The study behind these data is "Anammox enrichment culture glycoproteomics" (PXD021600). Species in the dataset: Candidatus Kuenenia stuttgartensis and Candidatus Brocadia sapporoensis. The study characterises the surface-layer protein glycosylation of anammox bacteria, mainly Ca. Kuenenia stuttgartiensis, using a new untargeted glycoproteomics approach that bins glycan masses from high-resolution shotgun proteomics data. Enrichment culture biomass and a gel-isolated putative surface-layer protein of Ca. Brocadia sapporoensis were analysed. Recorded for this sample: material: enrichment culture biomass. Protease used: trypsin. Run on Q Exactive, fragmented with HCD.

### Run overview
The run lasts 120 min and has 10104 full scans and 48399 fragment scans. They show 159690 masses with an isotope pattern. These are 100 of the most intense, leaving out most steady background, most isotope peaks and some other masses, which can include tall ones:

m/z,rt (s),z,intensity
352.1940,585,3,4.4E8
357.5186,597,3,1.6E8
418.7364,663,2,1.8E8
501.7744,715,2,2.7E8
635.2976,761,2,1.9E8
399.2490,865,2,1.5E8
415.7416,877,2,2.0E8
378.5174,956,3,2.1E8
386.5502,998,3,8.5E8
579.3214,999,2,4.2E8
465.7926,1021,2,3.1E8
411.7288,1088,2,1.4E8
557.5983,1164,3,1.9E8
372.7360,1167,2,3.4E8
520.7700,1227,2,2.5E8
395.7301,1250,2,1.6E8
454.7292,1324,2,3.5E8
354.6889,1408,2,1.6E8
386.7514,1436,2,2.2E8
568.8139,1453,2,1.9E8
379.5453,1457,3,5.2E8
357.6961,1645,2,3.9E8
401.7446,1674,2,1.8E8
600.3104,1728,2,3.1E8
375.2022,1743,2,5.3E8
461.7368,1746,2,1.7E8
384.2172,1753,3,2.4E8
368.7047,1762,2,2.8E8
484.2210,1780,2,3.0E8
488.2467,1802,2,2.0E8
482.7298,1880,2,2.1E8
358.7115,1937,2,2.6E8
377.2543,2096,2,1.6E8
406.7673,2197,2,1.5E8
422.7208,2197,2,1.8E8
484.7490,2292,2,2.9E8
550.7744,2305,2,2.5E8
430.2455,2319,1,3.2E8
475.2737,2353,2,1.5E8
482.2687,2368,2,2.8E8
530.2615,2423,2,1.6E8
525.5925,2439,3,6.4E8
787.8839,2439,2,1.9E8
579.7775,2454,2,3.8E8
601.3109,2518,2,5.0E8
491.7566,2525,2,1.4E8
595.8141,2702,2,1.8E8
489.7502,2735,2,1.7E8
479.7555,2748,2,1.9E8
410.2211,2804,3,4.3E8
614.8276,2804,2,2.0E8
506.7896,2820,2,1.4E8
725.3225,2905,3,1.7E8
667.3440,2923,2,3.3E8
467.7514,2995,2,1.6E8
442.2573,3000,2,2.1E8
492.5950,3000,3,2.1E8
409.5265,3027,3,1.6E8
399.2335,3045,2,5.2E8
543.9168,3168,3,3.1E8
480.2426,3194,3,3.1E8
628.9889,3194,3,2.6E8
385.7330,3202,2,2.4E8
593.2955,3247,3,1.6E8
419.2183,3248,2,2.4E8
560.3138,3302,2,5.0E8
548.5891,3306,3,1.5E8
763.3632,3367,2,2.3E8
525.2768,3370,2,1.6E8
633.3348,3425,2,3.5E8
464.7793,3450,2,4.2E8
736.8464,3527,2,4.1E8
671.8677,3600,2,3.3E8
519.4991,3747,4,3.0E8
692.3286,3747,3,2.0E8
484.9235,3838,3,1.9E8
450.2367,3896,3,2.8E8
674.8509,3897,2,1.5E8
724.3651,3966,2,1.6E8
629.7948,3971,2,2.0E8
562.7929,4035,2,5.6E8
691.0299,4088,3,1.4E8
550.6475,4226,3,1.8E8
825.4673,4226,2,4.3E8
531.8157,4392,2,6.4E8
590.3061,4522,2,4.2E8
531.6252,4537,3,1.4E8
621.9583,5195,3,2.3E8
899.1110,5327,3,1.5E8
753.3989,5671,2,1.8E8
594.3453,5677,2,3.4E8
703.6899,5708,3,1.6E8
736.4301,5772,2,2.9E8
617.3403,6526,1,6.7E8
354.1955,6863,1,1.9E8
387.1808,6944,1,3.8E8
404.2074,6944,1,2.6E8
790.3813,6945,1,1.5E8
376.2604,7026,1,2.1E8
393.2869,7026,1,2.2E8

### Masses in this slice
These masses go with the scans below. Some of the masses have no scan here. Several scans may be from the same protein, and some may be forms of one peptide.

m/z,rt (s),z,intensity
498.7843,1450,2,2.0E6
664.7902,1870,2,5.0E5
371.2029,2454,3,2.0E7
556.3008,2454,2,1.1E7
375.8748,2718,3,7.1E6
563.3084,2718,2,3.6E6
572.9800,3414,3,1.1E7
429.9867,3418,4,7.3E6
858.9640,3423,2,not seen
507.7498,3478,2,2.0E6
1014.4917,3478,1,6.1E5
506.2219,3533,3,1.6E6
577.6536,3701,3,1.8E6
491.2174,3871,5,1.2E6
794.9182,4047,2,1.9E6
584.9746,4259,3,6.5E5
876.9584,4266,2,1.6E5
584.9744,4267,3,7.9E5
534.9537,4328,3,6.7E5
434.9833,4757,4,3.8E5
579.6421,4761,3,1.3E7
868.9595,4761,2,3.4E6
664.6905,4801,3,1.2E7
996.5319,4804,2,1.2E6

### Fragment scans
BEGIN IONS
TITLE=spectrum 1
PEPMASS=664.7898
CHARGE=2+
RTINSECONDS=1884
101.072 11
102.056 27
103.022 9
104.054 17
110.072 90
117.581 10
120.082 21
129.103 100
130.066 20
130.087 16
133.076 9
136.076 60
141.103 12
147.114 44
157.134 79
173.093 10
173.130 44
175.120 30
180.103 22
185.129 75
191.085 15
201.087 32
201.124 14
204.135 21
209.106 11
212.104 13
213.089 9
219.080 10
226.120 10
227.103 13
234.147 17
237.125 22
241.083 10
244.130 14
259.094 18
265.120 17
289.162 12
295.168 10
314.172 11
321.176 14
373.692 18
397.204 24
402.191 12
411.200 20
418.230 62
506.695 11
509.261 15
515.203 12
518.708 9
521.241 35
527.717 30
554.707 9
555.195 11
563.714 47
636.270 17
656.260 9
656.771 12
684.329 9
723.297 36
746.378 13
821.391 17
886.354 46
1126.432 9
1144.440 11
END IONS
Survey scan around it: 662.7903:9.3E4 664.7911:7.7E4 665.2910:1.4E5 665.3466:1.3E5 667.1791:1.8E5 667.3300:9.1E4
Possible peptides: {"LAEEYSDCPSSK": 0.99}
Protein: peptidylprolyl isomerase (surA, Q1PW67, Kuenenia stuttgartiensis)
Assignments: y1 (147.114), y2 (234.147), y3 (321.176), y4 (418.230), y5 (521.241), y6 (636.270), y7 (723.297), y8 (886.354), y10 (1144.440), b2 (185.129), b3 (314.172), y1-H2O (129.103), y1-NH3 (130.087), y10-H2O (1126.432), y10-H2O++ (563.714), a2 (157.134), immonium E (102.056), immonium Y (136.076)

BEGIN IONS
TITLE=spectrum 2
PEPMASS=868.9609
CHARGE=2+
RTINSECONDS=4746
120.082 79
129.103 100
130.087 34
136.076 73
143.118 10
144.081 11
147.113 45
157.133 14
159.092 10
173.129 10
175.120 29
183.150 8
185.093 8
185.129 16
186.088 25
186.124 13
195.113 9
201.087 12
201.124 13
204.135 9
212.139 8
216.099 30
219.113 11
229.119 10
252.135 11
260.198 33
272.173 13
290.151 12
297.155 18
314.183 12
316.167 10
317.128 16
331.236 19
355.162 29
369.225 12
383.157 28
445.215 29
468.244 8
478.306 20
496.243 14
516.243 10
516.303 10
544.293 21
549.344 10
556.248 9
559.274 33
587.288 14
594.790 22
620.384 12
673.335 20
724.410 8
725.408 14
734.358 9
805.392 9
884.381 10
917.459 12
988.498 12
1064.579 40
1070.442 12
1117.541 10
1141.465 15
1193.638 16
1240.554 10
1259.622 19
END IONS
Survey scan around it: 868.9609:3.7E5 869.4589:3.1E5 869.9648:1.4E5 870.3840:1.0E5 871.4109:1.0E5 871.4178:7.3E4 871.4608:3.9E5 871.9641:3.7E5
Possible peptides: {"KGQMVEPFAEAAFALK": 0.99}
Protein: peptidylprolyl isomerase (surA, Q1PW67, Kuenenia stuttgartiensis)
Assignments: y1 (147.113), y2 (260.198), y3 (331.236), y4 (478.306), y5 (549.344), y6 (620.384), y10 (1064.579), y11 (1193.638), b2 (186.124), b3 (314.183), b5 (544.293), b6 (673.335), b8 (917.459), b9 (988.498), b10 (1117.541), b10++ (559.274), b11++ (594.790), b12 (1259.622), y1-H2O (129.103), y1-NH3 (130.087), b3-NH3 (297.155), int(AL-CO) (157.133), int(AL) (185.129), int(GQ) (186.088), int(AE) (201.087), int(VE-CO) (201.124), int(FA) (219.113), int(VE) (229.119), int(AAF) (290.151), int(PFA) (316.167), int(GQM) (317.128), int(PFAEAA) (587.288), immonium F (120.082)

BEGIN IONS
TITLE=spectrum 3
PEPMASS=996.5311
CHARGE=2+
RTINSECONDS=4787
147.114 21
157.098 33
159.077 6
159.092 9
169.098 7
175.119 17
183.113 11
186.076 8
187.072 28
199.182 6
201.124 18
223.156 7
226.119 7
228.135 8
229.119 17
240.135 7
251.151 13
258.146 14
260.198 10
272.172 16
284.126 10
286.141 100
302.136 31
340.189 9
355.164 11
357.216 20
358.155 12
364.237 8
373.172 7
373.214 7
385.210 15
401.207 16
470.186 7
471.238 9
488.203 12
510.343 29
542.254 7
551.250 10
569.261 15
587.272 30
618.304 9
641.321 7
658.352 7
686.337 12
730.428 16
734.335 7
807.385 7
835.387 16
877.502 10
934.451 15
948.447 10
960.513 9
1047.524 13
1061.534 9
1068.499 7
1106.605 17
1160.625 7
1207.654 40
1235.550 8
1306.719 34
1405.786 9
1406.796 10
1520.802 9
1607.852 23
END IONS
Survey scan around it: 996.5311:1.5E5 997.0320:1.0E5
Possible peptides: {"VGEVSDVVTTQFGYHIIK": 0.99}
Protein: peptidylprolyl isomerase (surA, Q1PW67, Kuenenia stuttgartiensis)
Assignments: y1 (147.114), y2 (260.198), y4 (510.343), y6 (730.428), y7 (877.502), y9 (1106.605), y10 (1207.654), y11 (1306.719), y12 (1405.786), y14 (1607.852), b2 (157.098), b3 (286.141), b4 (385.210), b6 (587.272), b7 (686.337), b6-H2O (569.261), a3 (258.146), a4 (357.216), int(GE-CO) (159.077), int(VT-H2O) (183.113), int(GE) (187.072), int(VT) (201.124), int(HI-CO) (223.156), int(EV) (229.119), int(HI) (251.151), int(VSD-H2O) (284.126), int(VSD) (302.136), int(GYH) (358.155), int(HII) (364.237), int(GEVS) (373.172), int(VSDV) (401.207), int(GYHI) (471.238), y12 isotope (1406.796)

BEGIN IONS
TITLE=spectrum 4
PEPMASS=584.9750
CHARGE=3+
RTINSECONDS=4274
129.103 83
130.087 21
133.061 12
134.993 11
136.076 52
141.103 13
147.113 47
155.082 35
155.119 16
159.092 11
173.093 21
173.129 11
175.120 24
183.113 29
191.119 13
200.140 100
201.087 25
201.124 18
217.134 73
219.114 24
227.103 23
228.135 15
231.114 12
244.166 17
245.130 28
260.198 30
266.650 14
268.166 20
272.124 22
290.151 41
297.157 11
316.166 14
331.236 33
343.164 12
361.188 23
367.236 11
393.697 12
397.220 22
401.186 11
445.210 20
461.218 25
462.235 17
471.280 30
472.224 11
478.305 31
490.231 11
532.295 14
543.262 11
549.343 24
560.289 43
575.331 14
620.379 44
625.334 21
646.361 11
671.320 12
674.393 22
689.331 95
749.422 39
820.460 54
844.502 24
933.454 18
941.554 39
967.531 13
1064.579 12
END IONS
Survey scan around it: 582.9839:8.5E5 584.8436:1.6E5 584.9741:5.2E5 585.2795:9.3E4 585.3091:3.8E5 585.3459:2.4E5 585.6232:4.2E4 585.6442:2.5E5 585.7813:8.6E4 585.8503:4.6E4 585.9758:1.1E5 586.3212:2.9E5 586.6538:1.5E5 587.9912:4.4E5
Against scan 2, the neutral mass is about 16.00 Da heavier. The peaks in common include that scan's y1, y2, y3, y4, y5, y6 and y10. Shifted by that mass: scan 2's b5 to 560.289, b6 to 689.331, b8 to 933.454.
Possible peptides: {"KGQM(ox)VEPFAEAAFALK": 0.99}
Protein: peptidylprolyl isomerase (surA, Q1PW67, Kuenenia stuttgartiensis)
Assignments: y1 (147.113), y2 (260.198), y3 (331.236), y4 (478.305), y5 (549.343), y6 (620.379), y7 (749.422), y8 (820.460), y9 (967.531), y10 (1064.579), b4 (461.218), b4++ (231.114), b5 (560.289), b6 (689.331), b7++ (393.697), b8 (933.454), y1-H2O (129.103), y1-NH3 (130.087), b3-NH3 (297.157), b4-CH4SO (397.220), b5-NH3 (543.262), b6-CH4SO (625.334), b6-H2O (671.320), a5 (532.295), int(AEA) (272.124), int(AAF) (290.151), int(PFA) (316.166), int(AEAA) (343.164), int(AAFA) (361.188), int(EPFA) (445.210)

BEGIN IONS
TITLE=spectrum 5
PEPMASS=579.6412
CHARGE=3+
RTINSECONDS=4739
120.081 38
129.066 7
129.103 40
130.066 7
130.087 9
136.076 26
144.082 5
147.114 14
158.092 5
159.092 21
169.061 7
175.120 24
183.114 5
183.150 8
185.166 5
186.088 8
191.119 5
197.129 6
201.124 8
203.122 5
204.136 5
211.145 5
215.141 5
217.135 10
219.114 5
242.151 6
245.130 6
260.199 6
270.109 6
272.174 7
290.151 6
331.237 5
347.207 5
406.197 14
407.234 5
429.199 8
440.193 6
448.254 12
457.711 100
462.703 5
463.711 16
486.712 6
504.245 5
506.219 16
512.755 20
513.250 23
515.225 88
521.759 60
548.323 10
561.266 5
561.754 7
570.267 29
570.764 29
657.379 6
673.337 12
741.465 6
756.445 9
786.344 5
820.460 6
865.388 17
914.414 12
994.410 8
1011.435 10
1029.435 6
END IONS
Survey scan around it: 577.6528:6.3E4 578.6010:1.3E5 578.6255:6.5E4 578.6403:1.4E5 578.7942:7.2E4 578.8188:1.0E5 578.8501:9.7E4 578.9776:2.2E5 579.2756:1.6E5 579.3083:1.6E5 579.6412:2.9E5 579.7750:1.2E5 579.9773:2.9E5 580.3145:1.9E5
The same neutral mass as scan 2, at another charge and at about the same time. Recurring here: scan 2's b6, y1, y2 and y3.
Possible peptides: {"KGQMVEPFAEAAFALK": 0.90}
Protein: peptidylprolyl isomerase (surA, Q1PW67, Kuenenia stuttgartiensis)
Assignments: y1 (147.114), y2 (260.199), y3 (331.237), y8 (820.460), b6 (673.337), y1-H2O (129.103), y1-NH3 (130.087), immonium F (120.081)

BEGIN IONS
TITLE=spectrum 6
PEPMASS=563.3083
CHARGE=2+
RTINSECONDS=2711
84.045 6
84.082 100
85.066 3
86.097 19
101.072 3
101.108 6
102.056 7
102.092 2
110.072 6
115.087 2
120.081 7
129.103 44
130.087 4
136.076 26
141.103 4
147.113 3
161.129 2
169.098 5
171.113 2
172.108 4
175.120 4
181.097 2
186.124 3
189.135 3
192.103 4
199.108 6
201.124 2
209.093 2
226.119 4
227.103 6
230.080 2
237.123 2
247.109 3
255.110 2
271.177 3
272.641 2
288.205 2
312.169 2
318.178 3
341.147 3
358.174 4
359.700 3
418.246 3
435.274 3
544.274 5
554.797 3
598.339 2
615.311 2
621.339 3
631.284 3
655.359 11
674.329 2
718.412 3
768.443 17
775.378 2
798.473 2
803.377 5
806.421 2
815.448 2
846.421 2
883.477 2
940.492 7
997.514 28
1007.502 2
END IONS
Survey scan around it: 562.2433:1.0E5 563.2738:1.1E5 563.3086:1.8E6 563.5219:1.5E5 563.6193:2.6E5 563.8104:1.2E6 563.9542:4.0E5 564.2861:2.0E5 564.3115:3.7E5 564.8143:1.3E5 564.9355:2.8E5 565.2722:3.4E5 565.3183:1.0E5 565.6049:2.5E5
Possible peptides: {"KGGDLGYFVR(me)": 0.90}
Protein: peptidylprolyl isomerase (surA, Q1PW67, Kuenenia stuttgartiensis)
Assignments: y1 (189.135), y2 (288.205), y3 (435.274), y4 (598.339), y5 (655.359), y6 (768.443), y7 (883.477), y8 (940.492), y9 (997.514), b2 (186.124), b4 (358.174), y1-NH3 (172.108), y2-NH3 (271.177), y3-NH3 (418.246), b2-NH3 (169.098), b3-NH3 (226.119), b4-NH3 (341.147), a1 (101.108), p-NH3++ (554.797), int(GGD) (230.080), immonium K-NH3 (84.082), immonium L/I (86.097), immonium F (120.081), immonium Y (136.076)

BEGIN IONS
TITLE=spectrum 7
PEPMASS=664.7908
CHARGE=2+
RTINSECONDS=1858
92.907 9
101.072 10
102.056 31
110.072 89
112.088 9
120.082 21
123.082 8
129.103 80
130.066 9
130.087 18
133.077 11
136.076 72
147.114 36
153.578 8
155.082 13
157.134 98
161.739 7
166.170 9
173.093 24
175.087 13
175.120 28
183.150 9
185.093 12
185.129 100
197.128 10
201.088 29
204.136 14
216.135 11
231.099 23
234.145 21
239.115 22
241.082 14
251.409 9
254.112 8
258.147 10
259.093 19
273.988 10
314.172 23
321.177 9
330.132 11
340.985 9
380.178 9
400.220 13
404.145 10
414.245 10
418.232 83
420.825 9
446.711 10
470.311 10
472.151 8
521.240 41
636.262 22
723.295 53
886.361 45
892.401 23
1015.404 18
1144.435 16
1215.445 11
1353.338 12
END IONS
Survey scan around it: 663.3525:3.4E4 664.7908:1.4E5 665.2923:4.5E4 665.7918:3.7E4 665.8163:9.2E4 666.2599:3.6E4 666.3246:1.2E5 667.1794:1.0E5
The same precursor as scan 1 and at about the same time. Recurring here: that scan's y2, y3, y4, y5, y6, y7, y8 and y10.
Possible peptides: {"LAEEYSDCPSSK": 0.99}
Protein: peptidylprolyl isomerase (surA, Q1PW67, Kuenenia stuttgartiensis)
Assignments: y1 (147.114), y2 (234.145), y3 (321.177), y4 (418.232), y5 (521.240), y6 (636.262), y7 (723.295), y8 (886.361), y9 (1015.404), y10 (1144.435), b2 (185.129), b3 (314.172), y1-H2O (129.103), y1-NH3 (130.087), y2-H2O (216.135), y4-H2O (400.220), a2 (157.134), int(AE-CO) (173.093), int(PS) (185.093), int(AE) (201.088), int(EE-CO) (231.099), int(EE-H2O) (241.082), int(EE) (259.093), int(AEE) (330.132), immonium E (102.056), immonium Y (136.076)

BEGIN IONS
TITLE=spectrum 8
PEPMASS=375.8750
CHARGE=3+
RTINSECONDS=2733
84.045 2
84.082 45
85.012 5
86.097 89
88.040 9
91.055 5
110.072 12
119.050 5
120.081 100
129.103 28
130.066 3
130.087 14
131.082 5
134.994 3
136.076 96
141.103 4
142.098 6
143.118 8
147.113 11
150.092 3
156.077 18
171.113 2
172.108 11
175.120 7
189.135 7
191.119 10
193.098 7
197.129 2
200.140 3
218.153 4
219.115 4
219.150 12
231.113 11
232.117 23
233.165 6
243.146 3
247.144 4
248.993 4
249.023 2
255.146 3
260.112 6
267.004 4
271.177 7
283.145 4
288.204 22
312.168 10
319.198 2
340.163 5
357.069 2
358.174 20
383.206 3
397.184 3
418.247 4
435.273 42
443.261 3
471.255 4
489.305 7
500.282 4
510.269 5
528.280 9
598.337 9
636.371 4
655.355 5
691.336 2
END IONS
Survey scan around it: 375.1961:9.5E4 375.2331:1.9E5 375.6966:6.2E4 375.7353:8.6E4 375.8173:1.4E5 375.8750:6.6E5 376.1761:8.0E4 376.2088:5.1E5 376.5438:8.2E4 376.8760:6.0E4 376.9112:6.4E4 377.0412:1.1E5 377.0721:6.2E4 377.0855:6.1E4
Same neutral mass as scan 6, in a different charge state and at about the same time. Recurring here: that scan's b4, y1, y2, y3, y4 and y5.
Possible peptides: {"KGGDLGYFVR(me)": 0.90}
Protein: peptidylprolyl isomerase (surA, Q1PW67, Kuenenia stuttgartiensis)
Assignments: y1 (189.135), y2 (288.204), y3 (435.273), y4 (598.337), y5 (655.355), b3 (243.146), b4 (358.174), b5 (471.255), b6 (528.280), b7 (691.336), y1-NH3 (172.108), y2-NH3 (271.177), y3-NH3 (418.247), b4-H2O (340.163), b6-H2O (510.269), a5 (443.261), a6 (500.282), int(LG-CO) (143.118), int(LG) (171.113), int(FV-CO) (219.150), int(FV) (247.144), immonium K-NH3 (84.082), immonium L/I (86.097), immonium D (88.040), immonium F (120.081), immonium Y (136.076)

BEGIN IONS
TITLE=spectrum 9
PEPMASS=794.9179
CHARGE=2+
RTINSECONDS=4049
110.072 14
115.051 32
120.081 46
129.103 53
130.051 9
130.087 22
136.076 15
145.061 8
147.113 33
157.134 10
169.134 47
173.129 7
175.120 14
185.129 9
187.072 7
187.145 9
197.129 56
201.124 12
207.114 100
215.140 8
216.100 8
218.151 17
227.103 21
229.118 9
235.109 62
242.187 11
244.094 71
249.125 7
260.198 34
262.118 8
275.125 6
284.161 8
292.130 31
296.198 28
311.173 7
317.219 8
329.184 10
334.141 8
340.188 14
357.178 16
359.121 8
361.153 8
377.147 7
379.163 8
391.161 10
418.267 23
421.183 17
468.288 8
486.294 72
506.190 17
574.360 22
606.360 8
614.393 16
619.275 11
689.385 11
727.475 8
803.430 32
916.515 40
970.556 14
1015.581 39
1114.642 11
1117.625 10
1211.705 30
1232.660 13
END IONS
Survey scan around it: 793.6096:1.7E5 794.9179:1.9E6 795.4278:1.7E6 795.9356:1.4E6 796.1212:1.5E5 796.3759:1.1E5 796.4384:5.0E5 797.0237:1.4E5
Possible peptides: {"GGEIDFNELKPEIK": 0.99}
Protein: peptidylprolyl isomerase (surA, Q1PW67, Kuenenia stuttgartiensis)
Assignments: y1 (147.113), y2 (260.198), y4 (486.294), y5 (614.393), y6 (727.475), y8 (970.556), y9 (1117.625), y10 (1232.660), b2 (115.051), b3 (244.094), b4 (357.178), b6 (619.275), y1-H2O (129.103), y1-NH3 (130.087), y2-H2O (242.187), y4-H2O (468.288), a3 (216.100), a4 (329.184), int(PEI) (340.188), int(DFN) (377.147), int(FNE) (391.161), int(DFNE) (506.190), immonium F (120.081)

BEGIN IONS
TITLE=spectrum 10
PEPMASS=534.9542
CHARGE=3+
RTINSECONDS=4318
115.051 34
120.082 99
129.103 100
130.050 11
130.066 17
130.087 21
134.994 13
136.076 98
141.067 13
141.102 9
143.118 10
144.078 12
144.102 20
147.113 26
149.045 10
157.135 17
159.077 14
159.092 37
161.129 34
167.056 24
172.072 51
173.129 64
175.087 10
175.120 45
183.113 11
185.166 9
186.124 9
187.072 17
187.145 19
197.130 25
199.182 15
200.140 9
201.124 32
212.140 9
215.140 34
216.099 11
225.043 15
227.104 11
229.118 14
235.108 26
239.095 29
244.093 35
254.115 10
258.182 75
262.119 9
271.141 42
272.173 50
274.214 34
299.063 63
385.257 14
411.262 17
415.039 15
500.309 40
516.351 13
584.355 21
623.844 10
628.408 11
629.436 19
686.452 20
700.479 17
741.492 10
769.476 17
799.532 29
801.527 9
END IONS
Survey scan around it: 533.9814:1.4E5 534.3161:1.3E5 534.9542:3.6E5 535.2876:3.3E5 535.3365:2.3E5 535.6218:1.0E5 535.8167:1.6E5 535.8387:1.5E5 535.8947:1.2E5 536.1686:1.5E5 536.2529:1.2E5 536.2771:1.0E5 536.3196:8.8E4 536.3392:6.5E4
Possible peptides: {"GGEIDFNELKPE(me)IK": 0.45, "GGEIDFNELKPEIK(me)": 0.05}
Protein: peptidylprolyl isomerase (surA, Q1PW67, Kuenenia stuttgartiensis), if the peptide is right
Assignments, assuming the first: y1 (147.113), y4 (500.309), y5 (628.408), y6 (741.492), y10++ (623.844), b2 (115.051), b3 (244.093), y1-H2O (129.103), y1-NH3 (130.087), a3 (216.099), immonium F (120.082)

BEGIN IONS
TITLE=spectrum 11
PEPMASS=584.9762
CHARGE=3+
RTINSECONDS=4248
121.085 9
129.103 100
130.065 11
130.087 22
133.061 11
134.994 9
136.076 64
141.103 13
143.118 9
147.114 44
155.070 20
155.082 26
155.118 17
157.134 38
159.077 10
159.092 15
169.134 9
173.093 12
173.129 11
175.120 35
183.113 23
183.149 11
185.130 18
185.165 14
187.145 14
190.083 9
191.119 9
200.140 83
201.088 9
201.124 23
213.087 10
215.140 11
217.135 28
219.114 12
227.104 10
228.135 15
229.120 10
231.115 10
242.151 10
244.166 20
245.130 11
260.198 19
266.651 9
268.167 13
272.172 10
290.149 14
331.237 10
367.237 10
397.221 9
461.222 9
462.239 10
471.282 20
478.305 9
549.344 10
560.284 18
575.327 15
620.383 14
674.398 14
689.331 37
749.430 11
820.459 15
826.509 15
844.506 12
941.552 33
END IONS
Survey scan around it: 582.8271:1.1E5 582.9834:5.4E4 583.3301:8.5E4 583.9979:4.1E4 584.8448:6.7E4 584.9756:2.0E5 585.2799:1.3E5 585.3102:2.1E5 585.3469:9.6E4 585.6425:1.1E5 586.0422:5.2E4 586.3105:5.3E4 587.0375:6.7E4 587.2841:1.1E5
The same precursor as scan 4 and at about the same time. Recurring here: scan 4's y1, y2, y3, y4, y5, y6, y7 and y8.
Possible peptides: {"KGQM(ox)VEPFAEAAFALK": 0.99}
Protein: peptidylprolyl isomerase (surA, Q1PW67, Kuenenia stuttgartiensis)
Assignments: y1 (147.114), y2 (260.198), y3 (331.237), y4 (478.305), y5 (549.344), y6 (620.383), y7 (749.430), y8 (820.459), b4 (461.222), b4++ (231.115), b5 (560.284), b6 (689.331), y1-H2O (129.103), y1-NH3 (130.087), b4-CH4SO (397.221)

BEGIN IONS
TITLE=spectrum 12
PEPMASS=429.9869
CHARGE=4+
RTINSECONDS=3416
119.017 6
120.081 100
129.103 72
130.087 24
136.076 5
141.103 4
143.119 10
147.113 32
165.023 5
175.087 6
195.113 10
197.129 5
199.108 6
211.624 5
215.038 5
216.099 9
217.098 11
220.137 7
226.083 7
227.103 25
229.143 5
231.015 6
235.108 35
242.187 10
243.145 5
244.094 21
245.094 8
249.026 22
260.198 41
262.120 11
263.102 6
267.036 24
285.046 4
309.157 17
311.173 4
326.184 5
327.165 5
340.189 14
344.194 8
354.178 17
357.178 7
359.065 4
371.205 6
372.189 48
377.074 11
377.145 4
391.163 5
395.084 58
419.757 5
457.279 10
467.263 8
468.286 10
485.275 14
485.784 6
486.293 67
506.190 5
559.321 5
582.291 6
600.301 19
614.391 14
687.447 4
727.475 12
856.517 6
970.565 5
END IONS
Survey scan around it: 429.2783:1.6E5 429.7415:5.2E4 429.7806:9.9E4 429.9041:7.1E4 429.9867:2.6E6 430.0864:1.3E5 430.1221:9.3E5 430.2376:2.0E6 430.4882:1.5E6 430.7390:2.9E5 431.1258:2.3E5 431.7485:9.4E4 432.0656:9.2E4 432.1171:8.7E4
Compared with scan 9, this peptide measures about 128.10 Da heavier. Shared peaks include scan 9's y1, y2, y4, y5, y6 and y8. Moved by the same mass: that scan's b2 to 243.145 (b3 here), b3 to 372.189 (b4 here), b4 to 485.275 (b5 here).
Possible peptides: {"KGGEIDFNELKPEIK": 0.99}
Protein: peptidylprolyl isomerase (surA, Q1PW67, Kuenenia stuttgartiensis)
Assignments: y1 (147.113), y2 (260.198), y4 (486.293), y5 (614.391), y6 (727.475), y7 (856.517), y8 (970.565), y8++ (485.784), y9++ (559.321), b3 (243.145), b4 (372.189), b5 (485.275), b6 (600.301), y1-H2O (129.103), y1-NH3 (130.087), y2-H2O (242.187), y4-H2O (468.286), y7-H2O++ (419.757), b4-H2O (354.178), b5-H2O (467.263), b6-H2O (582.291), a4 (344.194), a5 (457.279), int(PE-CO) (199.108), int(NE-CO) (216.099), int(NE-H2O) (226.083), int(PE) (227.103), int(DF-CO) (235.108), int(NE) (244.094), int(FN) (262.120), int(DF) (263.102), int(PEI) (340.189), int(NEL) (357.178), int(DFN) (377.145), int(FNE) (391.163), int(DFNE) (506.190), immonium F (120.081)

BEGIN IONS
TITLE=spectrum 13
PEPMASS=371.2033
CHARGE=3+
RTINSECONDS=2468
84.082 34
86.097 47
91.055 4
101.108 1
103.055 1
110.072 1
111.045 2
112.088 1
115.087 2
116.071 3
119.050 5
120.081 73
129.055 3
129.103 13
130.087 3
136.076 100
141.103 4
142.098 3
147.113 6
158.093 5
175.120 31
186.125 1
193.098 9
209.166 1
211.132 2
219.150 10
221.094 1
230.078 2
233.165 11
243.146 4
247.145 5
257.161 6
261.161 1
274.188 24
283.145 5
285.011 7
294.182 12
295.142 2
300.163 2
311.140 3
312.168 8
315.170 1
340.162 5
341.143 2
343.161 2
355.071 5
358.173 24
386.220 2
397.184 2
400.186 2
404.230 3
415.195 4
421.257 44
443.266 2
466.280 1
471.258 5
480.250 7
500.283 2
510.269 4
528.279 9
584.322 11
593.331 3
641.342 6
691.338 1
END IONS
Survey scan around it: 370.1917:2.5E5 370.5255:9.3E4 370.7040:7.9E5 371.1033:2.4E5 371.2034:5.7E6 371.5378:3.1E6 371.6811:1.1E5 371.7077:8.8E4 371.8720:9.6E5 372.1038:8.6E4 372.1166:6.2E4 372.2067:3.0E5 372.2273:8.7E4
Compared with scan 6, the neutral mass is about 14.01 Da lighter. Shared peaks include that scan's b2 and b4. Shifted by that mass: that scan's y1 to 175.120, y2 to 274.188, y3 to 421.257, y4 to 584.322, y5 to 641.342.
Possible peptides: {"KGGDLGYFVR": 0.99}
Protein: peptidylprolyl isomerase (surA, Q1PW67, Kuenenia stuttgartiensis)
Assignments: y1 (175.120), y2 (274.188), y3 (421.257), y3++ (211.132), y4 (584.322), y5 (641.342), b2 (186.125), b3 (243.146), b4 (358.173), b5 (471.258), b6 (528.279), b7 (691.338), y1-NH3 (158.093), y2-NH3 (257.161), y3-NH3 (404.230), b4-H2O (340.162), b4-NH3 (341.143), b6-H2O (510.269), a1 (101.108), a6 (500.283), int(GY-CO) (193.098), int(FV-CO) (219.150), int(GY) (221.094), int(GGD) (230.078), int(FV) (247.145), int(YF-CO) (283.145), int(YF) (311.140), int(GGDL) (343.161), immonium K-NH3 (84.082), immonium L/I (86.097), immonium R-NH3 (112.088), immonium F (120.081), immonium Y (136.076)

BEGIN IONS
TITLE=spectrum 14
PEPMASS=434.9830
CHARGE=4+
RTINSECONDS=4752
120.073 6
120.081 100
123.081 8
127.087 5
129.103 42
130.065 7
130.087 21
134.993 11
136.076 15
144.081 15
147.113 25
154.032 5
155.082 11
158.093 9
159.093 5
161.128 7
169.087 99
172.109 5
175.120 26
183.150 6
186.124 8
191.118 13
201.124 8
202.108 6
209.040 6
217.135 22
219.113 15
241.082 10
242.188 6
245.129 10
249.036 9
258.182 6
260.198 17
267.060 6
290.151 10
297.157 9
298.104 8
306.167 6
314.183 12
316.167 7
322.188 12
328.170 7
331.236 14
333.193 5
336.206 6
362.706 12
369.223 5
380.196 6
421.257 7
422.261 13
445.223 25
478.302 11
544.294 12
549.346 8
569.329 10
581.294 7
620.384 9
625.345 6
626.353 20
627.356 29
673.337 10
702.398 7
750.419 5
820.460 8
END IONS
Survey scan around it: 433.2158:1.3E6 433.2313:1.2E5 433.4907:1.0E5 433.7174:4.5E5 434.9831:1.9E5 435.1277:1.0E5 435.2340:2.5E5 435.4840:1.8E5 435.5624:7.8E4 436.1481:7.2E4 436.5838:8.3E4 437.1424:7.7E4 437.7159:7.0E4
The same neutral mass as scan 5, at another charge and at about the same time. The peaks in common include that scan's b6, y1, y2, y3 and y8.
Possible peptides: {"KGQMVEPFAEAAFALK": 0.99}
Protein: peptidylprolyl isomerase (surA, Q1PW67, Kuenenia stuttgartiensis)
Assignments: y1 (147.113), y2 (260.198), y3 (331.236), y4 (478.302), y5 (549.346), y6 (620.384), y8 (820.460), b2 (186.124), b3 (314.183), b4 (445.223), b5 (544.294), b6 (673.337), y1-H2O (129.103), y1-NH3 (130.087), y2-H2O (242.188), b3-NH3 (297.157), b6-H2O++ (328.170), int(AAF) (290.151), int(PFA) (316.167), immonium F (120.081)

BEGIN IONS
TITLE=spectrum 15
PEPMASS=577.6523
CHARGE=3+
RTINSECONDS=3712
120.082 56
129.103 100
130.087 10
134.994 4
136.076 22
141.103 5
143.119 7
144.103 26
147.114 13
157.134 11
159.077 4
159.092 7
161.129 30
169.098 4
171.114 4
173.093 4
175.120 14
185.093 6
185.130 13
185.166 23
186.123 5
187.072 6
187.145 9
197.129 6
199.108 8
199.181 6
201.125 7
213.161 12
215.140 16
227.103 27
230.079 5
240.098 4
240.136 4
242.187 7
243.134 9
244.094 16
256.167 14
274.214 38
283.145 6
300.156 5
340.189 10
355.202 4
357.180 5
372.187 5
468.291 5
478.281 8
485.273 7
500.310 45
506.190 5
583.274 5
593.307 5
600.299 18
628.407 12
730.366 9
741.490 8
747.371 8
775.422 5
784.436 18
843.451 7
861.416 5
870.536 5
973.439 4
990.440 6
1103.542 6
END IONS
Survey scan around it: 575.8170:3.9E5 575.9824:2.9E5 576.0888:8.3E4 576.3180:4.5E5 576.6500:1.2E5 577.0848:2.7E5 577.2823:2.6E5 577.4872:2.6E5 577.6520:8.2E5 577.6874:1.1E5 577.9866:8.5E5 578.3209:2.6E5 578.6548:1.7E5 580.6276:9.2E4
Relative to scan 12, the neutral mass is about 14.02 Da heavier. Recurring here: scan 12's b4, b5 and b6. Shifted by that mass: that scan's y1 to 161.129, y2 to 274.214, y4 to 500.310, y5 to 628.407, y6 to 741.490.
Possible peptides: {"KGGEIDFNELKPEIK(me)": 0.65, "KGGEIDFNELKPE(me)IK": 0.20}
Protein: peptidylprolyl isomerase (surA, Q1PW67, Kuenenia stuttgartiensis)
Assignments, assuming the first: y1 (161.129), y2 (274.214), y4 (500.310), y5 (628.407), y6 (741.490), y7 (870.536), b2 (186.123), b4 (372.187), b5 (485.273), b6 (600.299), b7 (747.371), b8 (861.416), b10 (1103.542), y1-H2O (143.119), y1-NH3 (144.103), b2-NH3 (169.098), b6-NH3 (583.274), b9-NH3 (973.439), int(GGE) (244.094), int(GEI) (300.156), int(PEI) (340.189), int(KPE) (355.202), int(NEL) (357.180), int(DFNE) (506.190), immonium F (120.082)

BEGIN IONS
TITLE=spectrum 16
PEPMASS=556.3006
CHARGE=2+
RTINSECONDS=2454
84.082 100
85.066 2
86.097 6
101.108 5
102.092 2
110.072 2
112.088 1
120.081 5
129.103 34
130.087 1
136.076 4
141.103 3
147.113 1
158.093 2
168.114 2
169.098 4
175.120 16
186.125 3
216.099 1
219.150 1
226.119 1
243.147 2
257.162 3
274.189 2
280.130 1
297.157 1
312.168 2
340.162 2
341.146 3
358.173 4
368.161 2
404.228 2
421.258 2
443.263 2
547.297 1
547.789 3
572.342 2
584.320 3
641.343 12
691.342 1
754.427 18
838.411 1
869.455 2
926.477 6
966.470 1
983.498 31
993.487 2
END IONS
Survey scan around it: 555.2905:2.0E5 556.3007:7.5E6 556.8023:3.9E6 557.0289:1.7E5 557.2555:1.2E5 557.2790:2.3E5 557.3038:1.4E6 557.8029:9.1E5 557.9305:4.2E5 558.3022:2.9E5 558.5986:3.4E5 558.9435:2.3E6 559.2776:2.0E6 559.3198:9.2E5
Same neutral mass as scan 13, at another charge and at about the same time. Shared peaks include that scan's b3, b4, b7, y1, y2, y3, y4 and y5.
Possible peptides: {"KGGDLGYFVR": 0.99}
Protein: peptidylprolyl isomerase (surA, Q1PW67, Kuenenia stuttgartiensis)
Assignments: y1 (175.120), y2 (274.189), y3 (421.258), y4 (584.320), y5 (641.343), y6 (754.427), y7 (869.455), y8 (926.477), y9 (983.498), b2 (186.125), b3 (243.147), b4 (358.173), b7 (691.342), b8 (838.411), y1-NH3 (158.093), y2-NH3 (257.162), y3-NH3 (404.228), y9-NH3 (966.470), b2-H2O (168.114), b2-NH3 (169.098), b3-NH3 (226.119), b4-H2O (340.162), b4-NH3 (341.146), a1 (101.108), p-H2O++ (547.297), p-NH3++ (547.789), int(GYF) (368.161), immonium K-NH3 (84.082), immonium L/I (86.097), immonium R-NH3 (112.088), immonium F (120.081), immonium Y (136.076)

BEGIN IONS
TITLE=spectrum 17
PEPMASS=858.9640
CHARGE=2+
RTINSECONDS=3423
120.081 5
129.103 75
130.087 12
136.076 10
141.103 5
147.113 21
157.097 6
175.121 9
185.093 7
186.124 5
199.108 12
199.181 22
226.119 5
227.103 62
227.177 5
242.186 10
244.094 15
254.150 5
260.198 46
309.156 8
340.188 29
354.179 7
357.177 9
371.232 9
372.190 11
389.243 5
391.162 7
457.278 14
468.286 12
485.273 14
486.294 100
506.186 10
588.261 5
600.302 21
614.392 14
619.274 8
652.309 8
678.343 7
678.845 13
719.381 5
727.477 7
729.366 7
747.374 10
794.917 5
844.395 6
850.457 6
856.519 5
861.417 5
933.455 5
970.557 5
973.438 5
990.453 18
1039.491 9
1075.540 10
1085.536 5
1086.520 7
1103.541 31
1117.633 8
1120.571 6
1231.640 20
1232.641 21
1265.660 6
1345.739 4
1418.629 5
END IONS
Same neutral mass as scan 12, at another charge and at about the same time. Recurring here: scan 12's b6, y1, y2, y4, y5, y6, y7 and y8.
Possible peptides: {"KGGEIDFNELKPEIK": 0.99}
Protein: peptidylprolyl isomerase (surA, Q1PW67, Kuenenia stuttgartiensis)
Assignments: y1 (147.113), y2 (260.198), y3 (389.243), y4 (486.294), y5 (614.392), y6 (727.477), y7 (856.519), y8 (970.557), y9 (1117.633), y10 (1232.641), y11 (1345.739), y14++ (794.917), b2 (186.124), b4 (372.190), b5 (485.273), b6 (600.302), b7 (747.374), b8 (861.417), b9 (990.453), b10 (1103.541), b11 (1231.640), b13++ (729.366), y1-H2O (129.103), y1-NH3 (130.087), y2-H2O (242.186), y3-H2O (371.232), y4-H2O (468.286), b3-NH3 (226.119), b4-H2O (354.179), b8-NH3 (844.395), b9-NH3 (973.438), b10-H2O (1085.536), b10-NH3 (1086.520), a5 (457.278), a10 (1075.540), p-NH3++ (850.457), int(PE-CO) (199.108), int(PE) (227.103), int(NE) (244.094), int(PEI) (340.188), int(NEL) (357.177), int(FNE) (391.162), int(DFNE) (506.186), immonium F (120.081)

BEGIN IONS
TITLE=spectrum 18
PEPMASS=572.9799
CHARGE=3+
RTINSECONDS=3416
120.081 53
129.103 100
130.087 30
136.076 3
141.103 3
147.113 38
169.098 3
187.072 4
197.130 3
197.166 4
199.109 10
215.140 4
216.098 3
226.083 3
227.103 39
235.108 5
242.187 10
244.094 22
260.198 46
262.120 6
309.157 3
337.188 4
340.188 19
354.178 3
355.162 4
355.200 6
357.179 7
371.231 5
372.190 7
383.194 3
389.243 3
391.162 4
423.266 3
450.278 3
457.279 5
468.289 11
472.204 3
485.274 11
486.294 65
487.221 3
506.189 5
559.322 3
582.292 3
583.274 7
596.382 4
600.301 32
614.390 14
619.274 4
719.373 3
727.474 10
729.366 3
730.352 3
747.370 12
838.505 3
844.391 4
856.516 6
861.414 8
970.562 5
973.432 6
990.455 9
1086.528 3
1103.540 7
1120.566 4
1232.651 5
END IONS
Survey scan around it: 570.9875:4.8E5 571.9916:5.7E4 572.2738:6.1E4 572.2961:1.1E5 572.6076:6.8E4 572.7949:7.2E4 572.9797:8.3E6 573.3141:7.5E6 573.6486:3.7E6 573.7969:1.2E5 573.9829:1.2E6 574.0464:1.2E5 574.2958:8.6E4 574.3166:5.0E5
Same neutral mass as scan 12, at another charge and at about the same time. The peaks in common include that scan's y1, y2, y4, y5, y6, y7, y8 and y9++.
Possible peptides: {"KGGEIDFNELKPEIK": 0.99}
Protein: peptidylprolyl isomerase (surA, Q1PW67, Kuenenia stuttgartiensis)
Assignments: y1 (147.113), y2 (260.198), y3 (389.243), y4 (486.294), y5 (614.390), y6 (727.474), y7 (856.516), y8 (970.562), y9++ (559.322), y10 (1232.651), b4 (372.190), b5 (485.274), b6 (600.301), b7 (747.370), b8 (861.414), b9 (990.455), b10 (1103.540), b13++ (729.366), y1-H2O (129.103), y1-NH3 (130.087), y2-H2O (242.187), y3-H2O (371.231), y5-H2O (596.382), y7-H2O (838.505), b2-NH3 (169.098), b4-H2O (354.178), b4-NH3 (355.162), b6-H2O (582.292), b6-NH3 (583.274), b8-NH3 (844.391), b9-NH3 (973.432), b9-NH3++ (487.221), a5 (457.279), a7 (719.373), int(GE) (187.072), int(PE-CO) (199.109), int(NE-CO) (216.098), int(NE-H2O) (226.083), int(PE) (227.103), int(NE) (244.094), int(FN) (262.120), int(KPE-H2O) (337.188), int(PEI) (340.188), int(KPE) (355.200), int(NEL) (357.179), int(FNE) (391.162), int(DFNE) (506.189), immonium F (120.081)

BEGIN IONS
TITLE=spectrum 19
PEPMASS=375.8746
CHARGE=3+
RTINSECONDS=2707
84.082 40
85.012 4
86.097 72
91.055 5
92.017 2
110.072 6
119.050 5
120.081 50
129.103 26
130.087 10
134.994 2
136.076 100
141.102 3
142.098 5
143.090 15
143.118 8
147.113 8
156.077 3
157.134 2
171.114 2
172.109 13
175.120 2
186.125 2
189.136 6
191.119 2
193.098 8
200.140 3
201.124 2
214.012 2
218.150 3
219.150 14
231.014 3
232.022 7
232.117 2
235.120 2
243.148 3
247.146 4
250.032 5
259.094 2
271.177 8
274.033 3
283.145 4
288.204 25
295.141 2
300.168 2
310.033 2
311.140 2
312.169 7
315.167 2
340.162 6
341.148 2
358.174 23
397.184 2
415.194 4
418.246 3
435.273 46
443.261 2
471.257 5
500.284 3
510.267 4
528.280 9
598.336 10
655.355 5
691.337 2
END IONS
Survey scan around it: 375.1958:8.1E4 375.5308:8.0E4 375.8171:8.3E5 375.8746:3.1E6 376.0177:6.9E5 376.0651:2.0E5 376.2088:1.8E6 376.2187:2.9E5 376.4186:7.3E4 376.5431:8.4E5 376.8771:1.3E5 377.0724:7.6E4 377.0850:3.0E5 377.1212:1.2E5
The same neutral mass as scan 6, in a different charge state and at about the same time. Recurring here: scan 6's b2, b4, y1, y2, y3, y4 and y5.
Possible peptides: {"KGGDLGYFVR(me)": 0.90}
Protein: peptidylprolyl isomerase (surA, Q1PW67, Kuenenia stuttgartiensis)
Assignments: y1 (189.136), y2 (288.204), y3 (435.273), y4 (598.336), y5 (655.355), b2 (186.125), b3 (243.148), b4 (358.174), b5 (471.257), b6 (528.280), b7 (691.337), y1-NH3 (172.109), y2-NH3 (271.177), y3-NH3 (418.246), b4-H2O (340.162), b4-NH3 (341.148), b6-H2O (510.267), a5 (443.261), a6 (500.284), int(LG-CO) (143.118), int(LG) (171.114), int(FV-CO) (219.150), int(FV) (247.146), int(YF-CO) (283.145), int(YF) (311.140), immonium K-NH3 (84.082), immonium L/I (86.097), immonium F (120.081), immonium Y (136.076)

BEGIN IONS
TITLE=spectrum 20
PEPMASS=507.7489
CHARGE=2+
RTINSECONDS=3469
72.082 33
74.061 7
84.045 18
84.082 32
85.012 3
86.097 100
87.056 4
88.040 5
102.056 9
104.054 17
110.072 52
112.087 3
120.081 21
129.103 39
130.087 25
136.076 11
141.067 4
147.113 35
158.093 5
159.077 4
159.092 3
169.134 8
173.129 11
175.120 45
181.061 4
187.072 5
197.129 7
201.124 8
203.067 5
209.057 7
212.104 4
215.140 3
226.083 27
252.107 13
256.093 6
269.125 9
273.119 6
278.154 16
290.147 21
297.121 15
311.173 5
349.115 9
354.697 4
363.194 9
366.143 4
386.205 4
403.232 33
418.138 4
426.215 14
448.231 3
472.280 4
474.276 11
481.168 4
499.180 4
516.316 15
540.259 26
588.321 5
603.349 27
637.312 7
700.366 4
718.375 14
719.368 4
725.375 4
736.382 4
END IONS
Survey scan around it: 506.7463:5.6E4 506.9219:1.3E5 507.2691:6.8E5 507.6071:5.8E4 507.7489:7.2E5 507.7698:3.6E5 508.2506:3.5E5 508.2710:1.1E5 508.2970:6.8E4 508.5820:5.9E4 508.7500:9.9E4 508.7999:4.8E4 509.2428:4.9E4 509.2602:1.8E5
Possible peptides: {"(pyro)-QNADSLLDR": 0.99}
Protein: peptidylprolyl isomerase (surA, Q1PW67, Kuenenia stuttgartiensis)
Assignments: y1 (175.120), y2 (290.147), y3 (403.232), y4 (516.316), y5 (603.349), y6 (718.375), b2 (226.083), b3 (297.121), b5 (499.180), y1-NH3 (158.093), y2-NH3 (273.119), y3-NH3 (386.205), y6-H2O (700.366), b2-NH3 (209.057), b5-H2O (481.168), a1 (84.045), a3 (269.125), int(AD-CO) (159.077), int(SL-CO) (173.129), int(AD) (187.072), int(SL) (201.124), int(DS) (203.067), immonium L/I (86.097), immonium N (87.056), immonium D (88.040), immonium R-NH3 (112.087)

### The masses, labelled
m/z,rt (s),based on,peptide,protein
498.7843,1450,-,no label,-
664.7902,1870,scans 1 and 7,LAEEYSDCPSSK,surA
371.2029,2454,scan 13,KGGDLGYFVR,surA
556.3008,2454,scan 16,KGGDLGYFVR,surA
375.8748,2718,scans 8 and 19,KGGDLGYFVR(me),surA
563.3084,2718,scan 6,KGGDLGYFVR(me),surA
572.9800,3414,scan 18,KGGEIDFNELKPEIK,surA
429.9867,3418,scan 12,KGGEIDFNELKPEIK,surA
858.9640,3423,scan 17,KGGEIDFNELKPEIK,surA
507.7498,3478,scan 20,(pyro)-QNADSLLDR,surA
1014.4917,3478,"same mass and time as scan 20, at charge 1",(pyro)-QNADSLLDR,surA
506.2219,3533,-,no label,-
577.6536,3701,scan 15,KGGEIDFNELKPEIK(me) (site uncertain),surA
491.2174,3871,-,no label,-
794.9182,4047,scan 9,GGEIDFNELKPEIK,surA
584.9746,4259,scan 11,KGQM(ox)VEPFAEAAFALK,surA
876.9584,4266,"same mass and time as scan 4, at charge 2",KGQM(ox)VEPFAEAAFALK,surA
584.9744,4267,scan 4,KGQM(ox)VEPFAEAAFALK,surA
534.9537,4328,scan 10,GGEIDFNELKPE(me)IK (only a guess),"surA, if the peptide is right"
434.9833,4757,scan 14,KGQMVEPFAEAAFALK,surA
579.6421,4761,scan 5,KGQMVEPFAEAAFALK,surA
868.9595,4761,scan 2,KGQMVEPFAEAAFALK,surA
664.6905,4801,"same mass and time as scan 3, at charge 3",VGEVSDVVTTQFGYHIIK,surA
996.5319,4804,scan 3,VGEVSDVVTTQFGYHIIK,surA

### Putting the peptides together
- Scans 1, 2, 3, 4, 5, 6, 7, 8, 9, 11, 12, 13, 14, 15, 16, 17, 18, 19 and 20: 7 peptides of peptidylprolyl isomerase (surA, Q1PW67, Kuenenia stuttgartiensis). These scans cover residues 234-289, 295-309 and 315-323 of its 333 residues. Scan 10 may belong here too.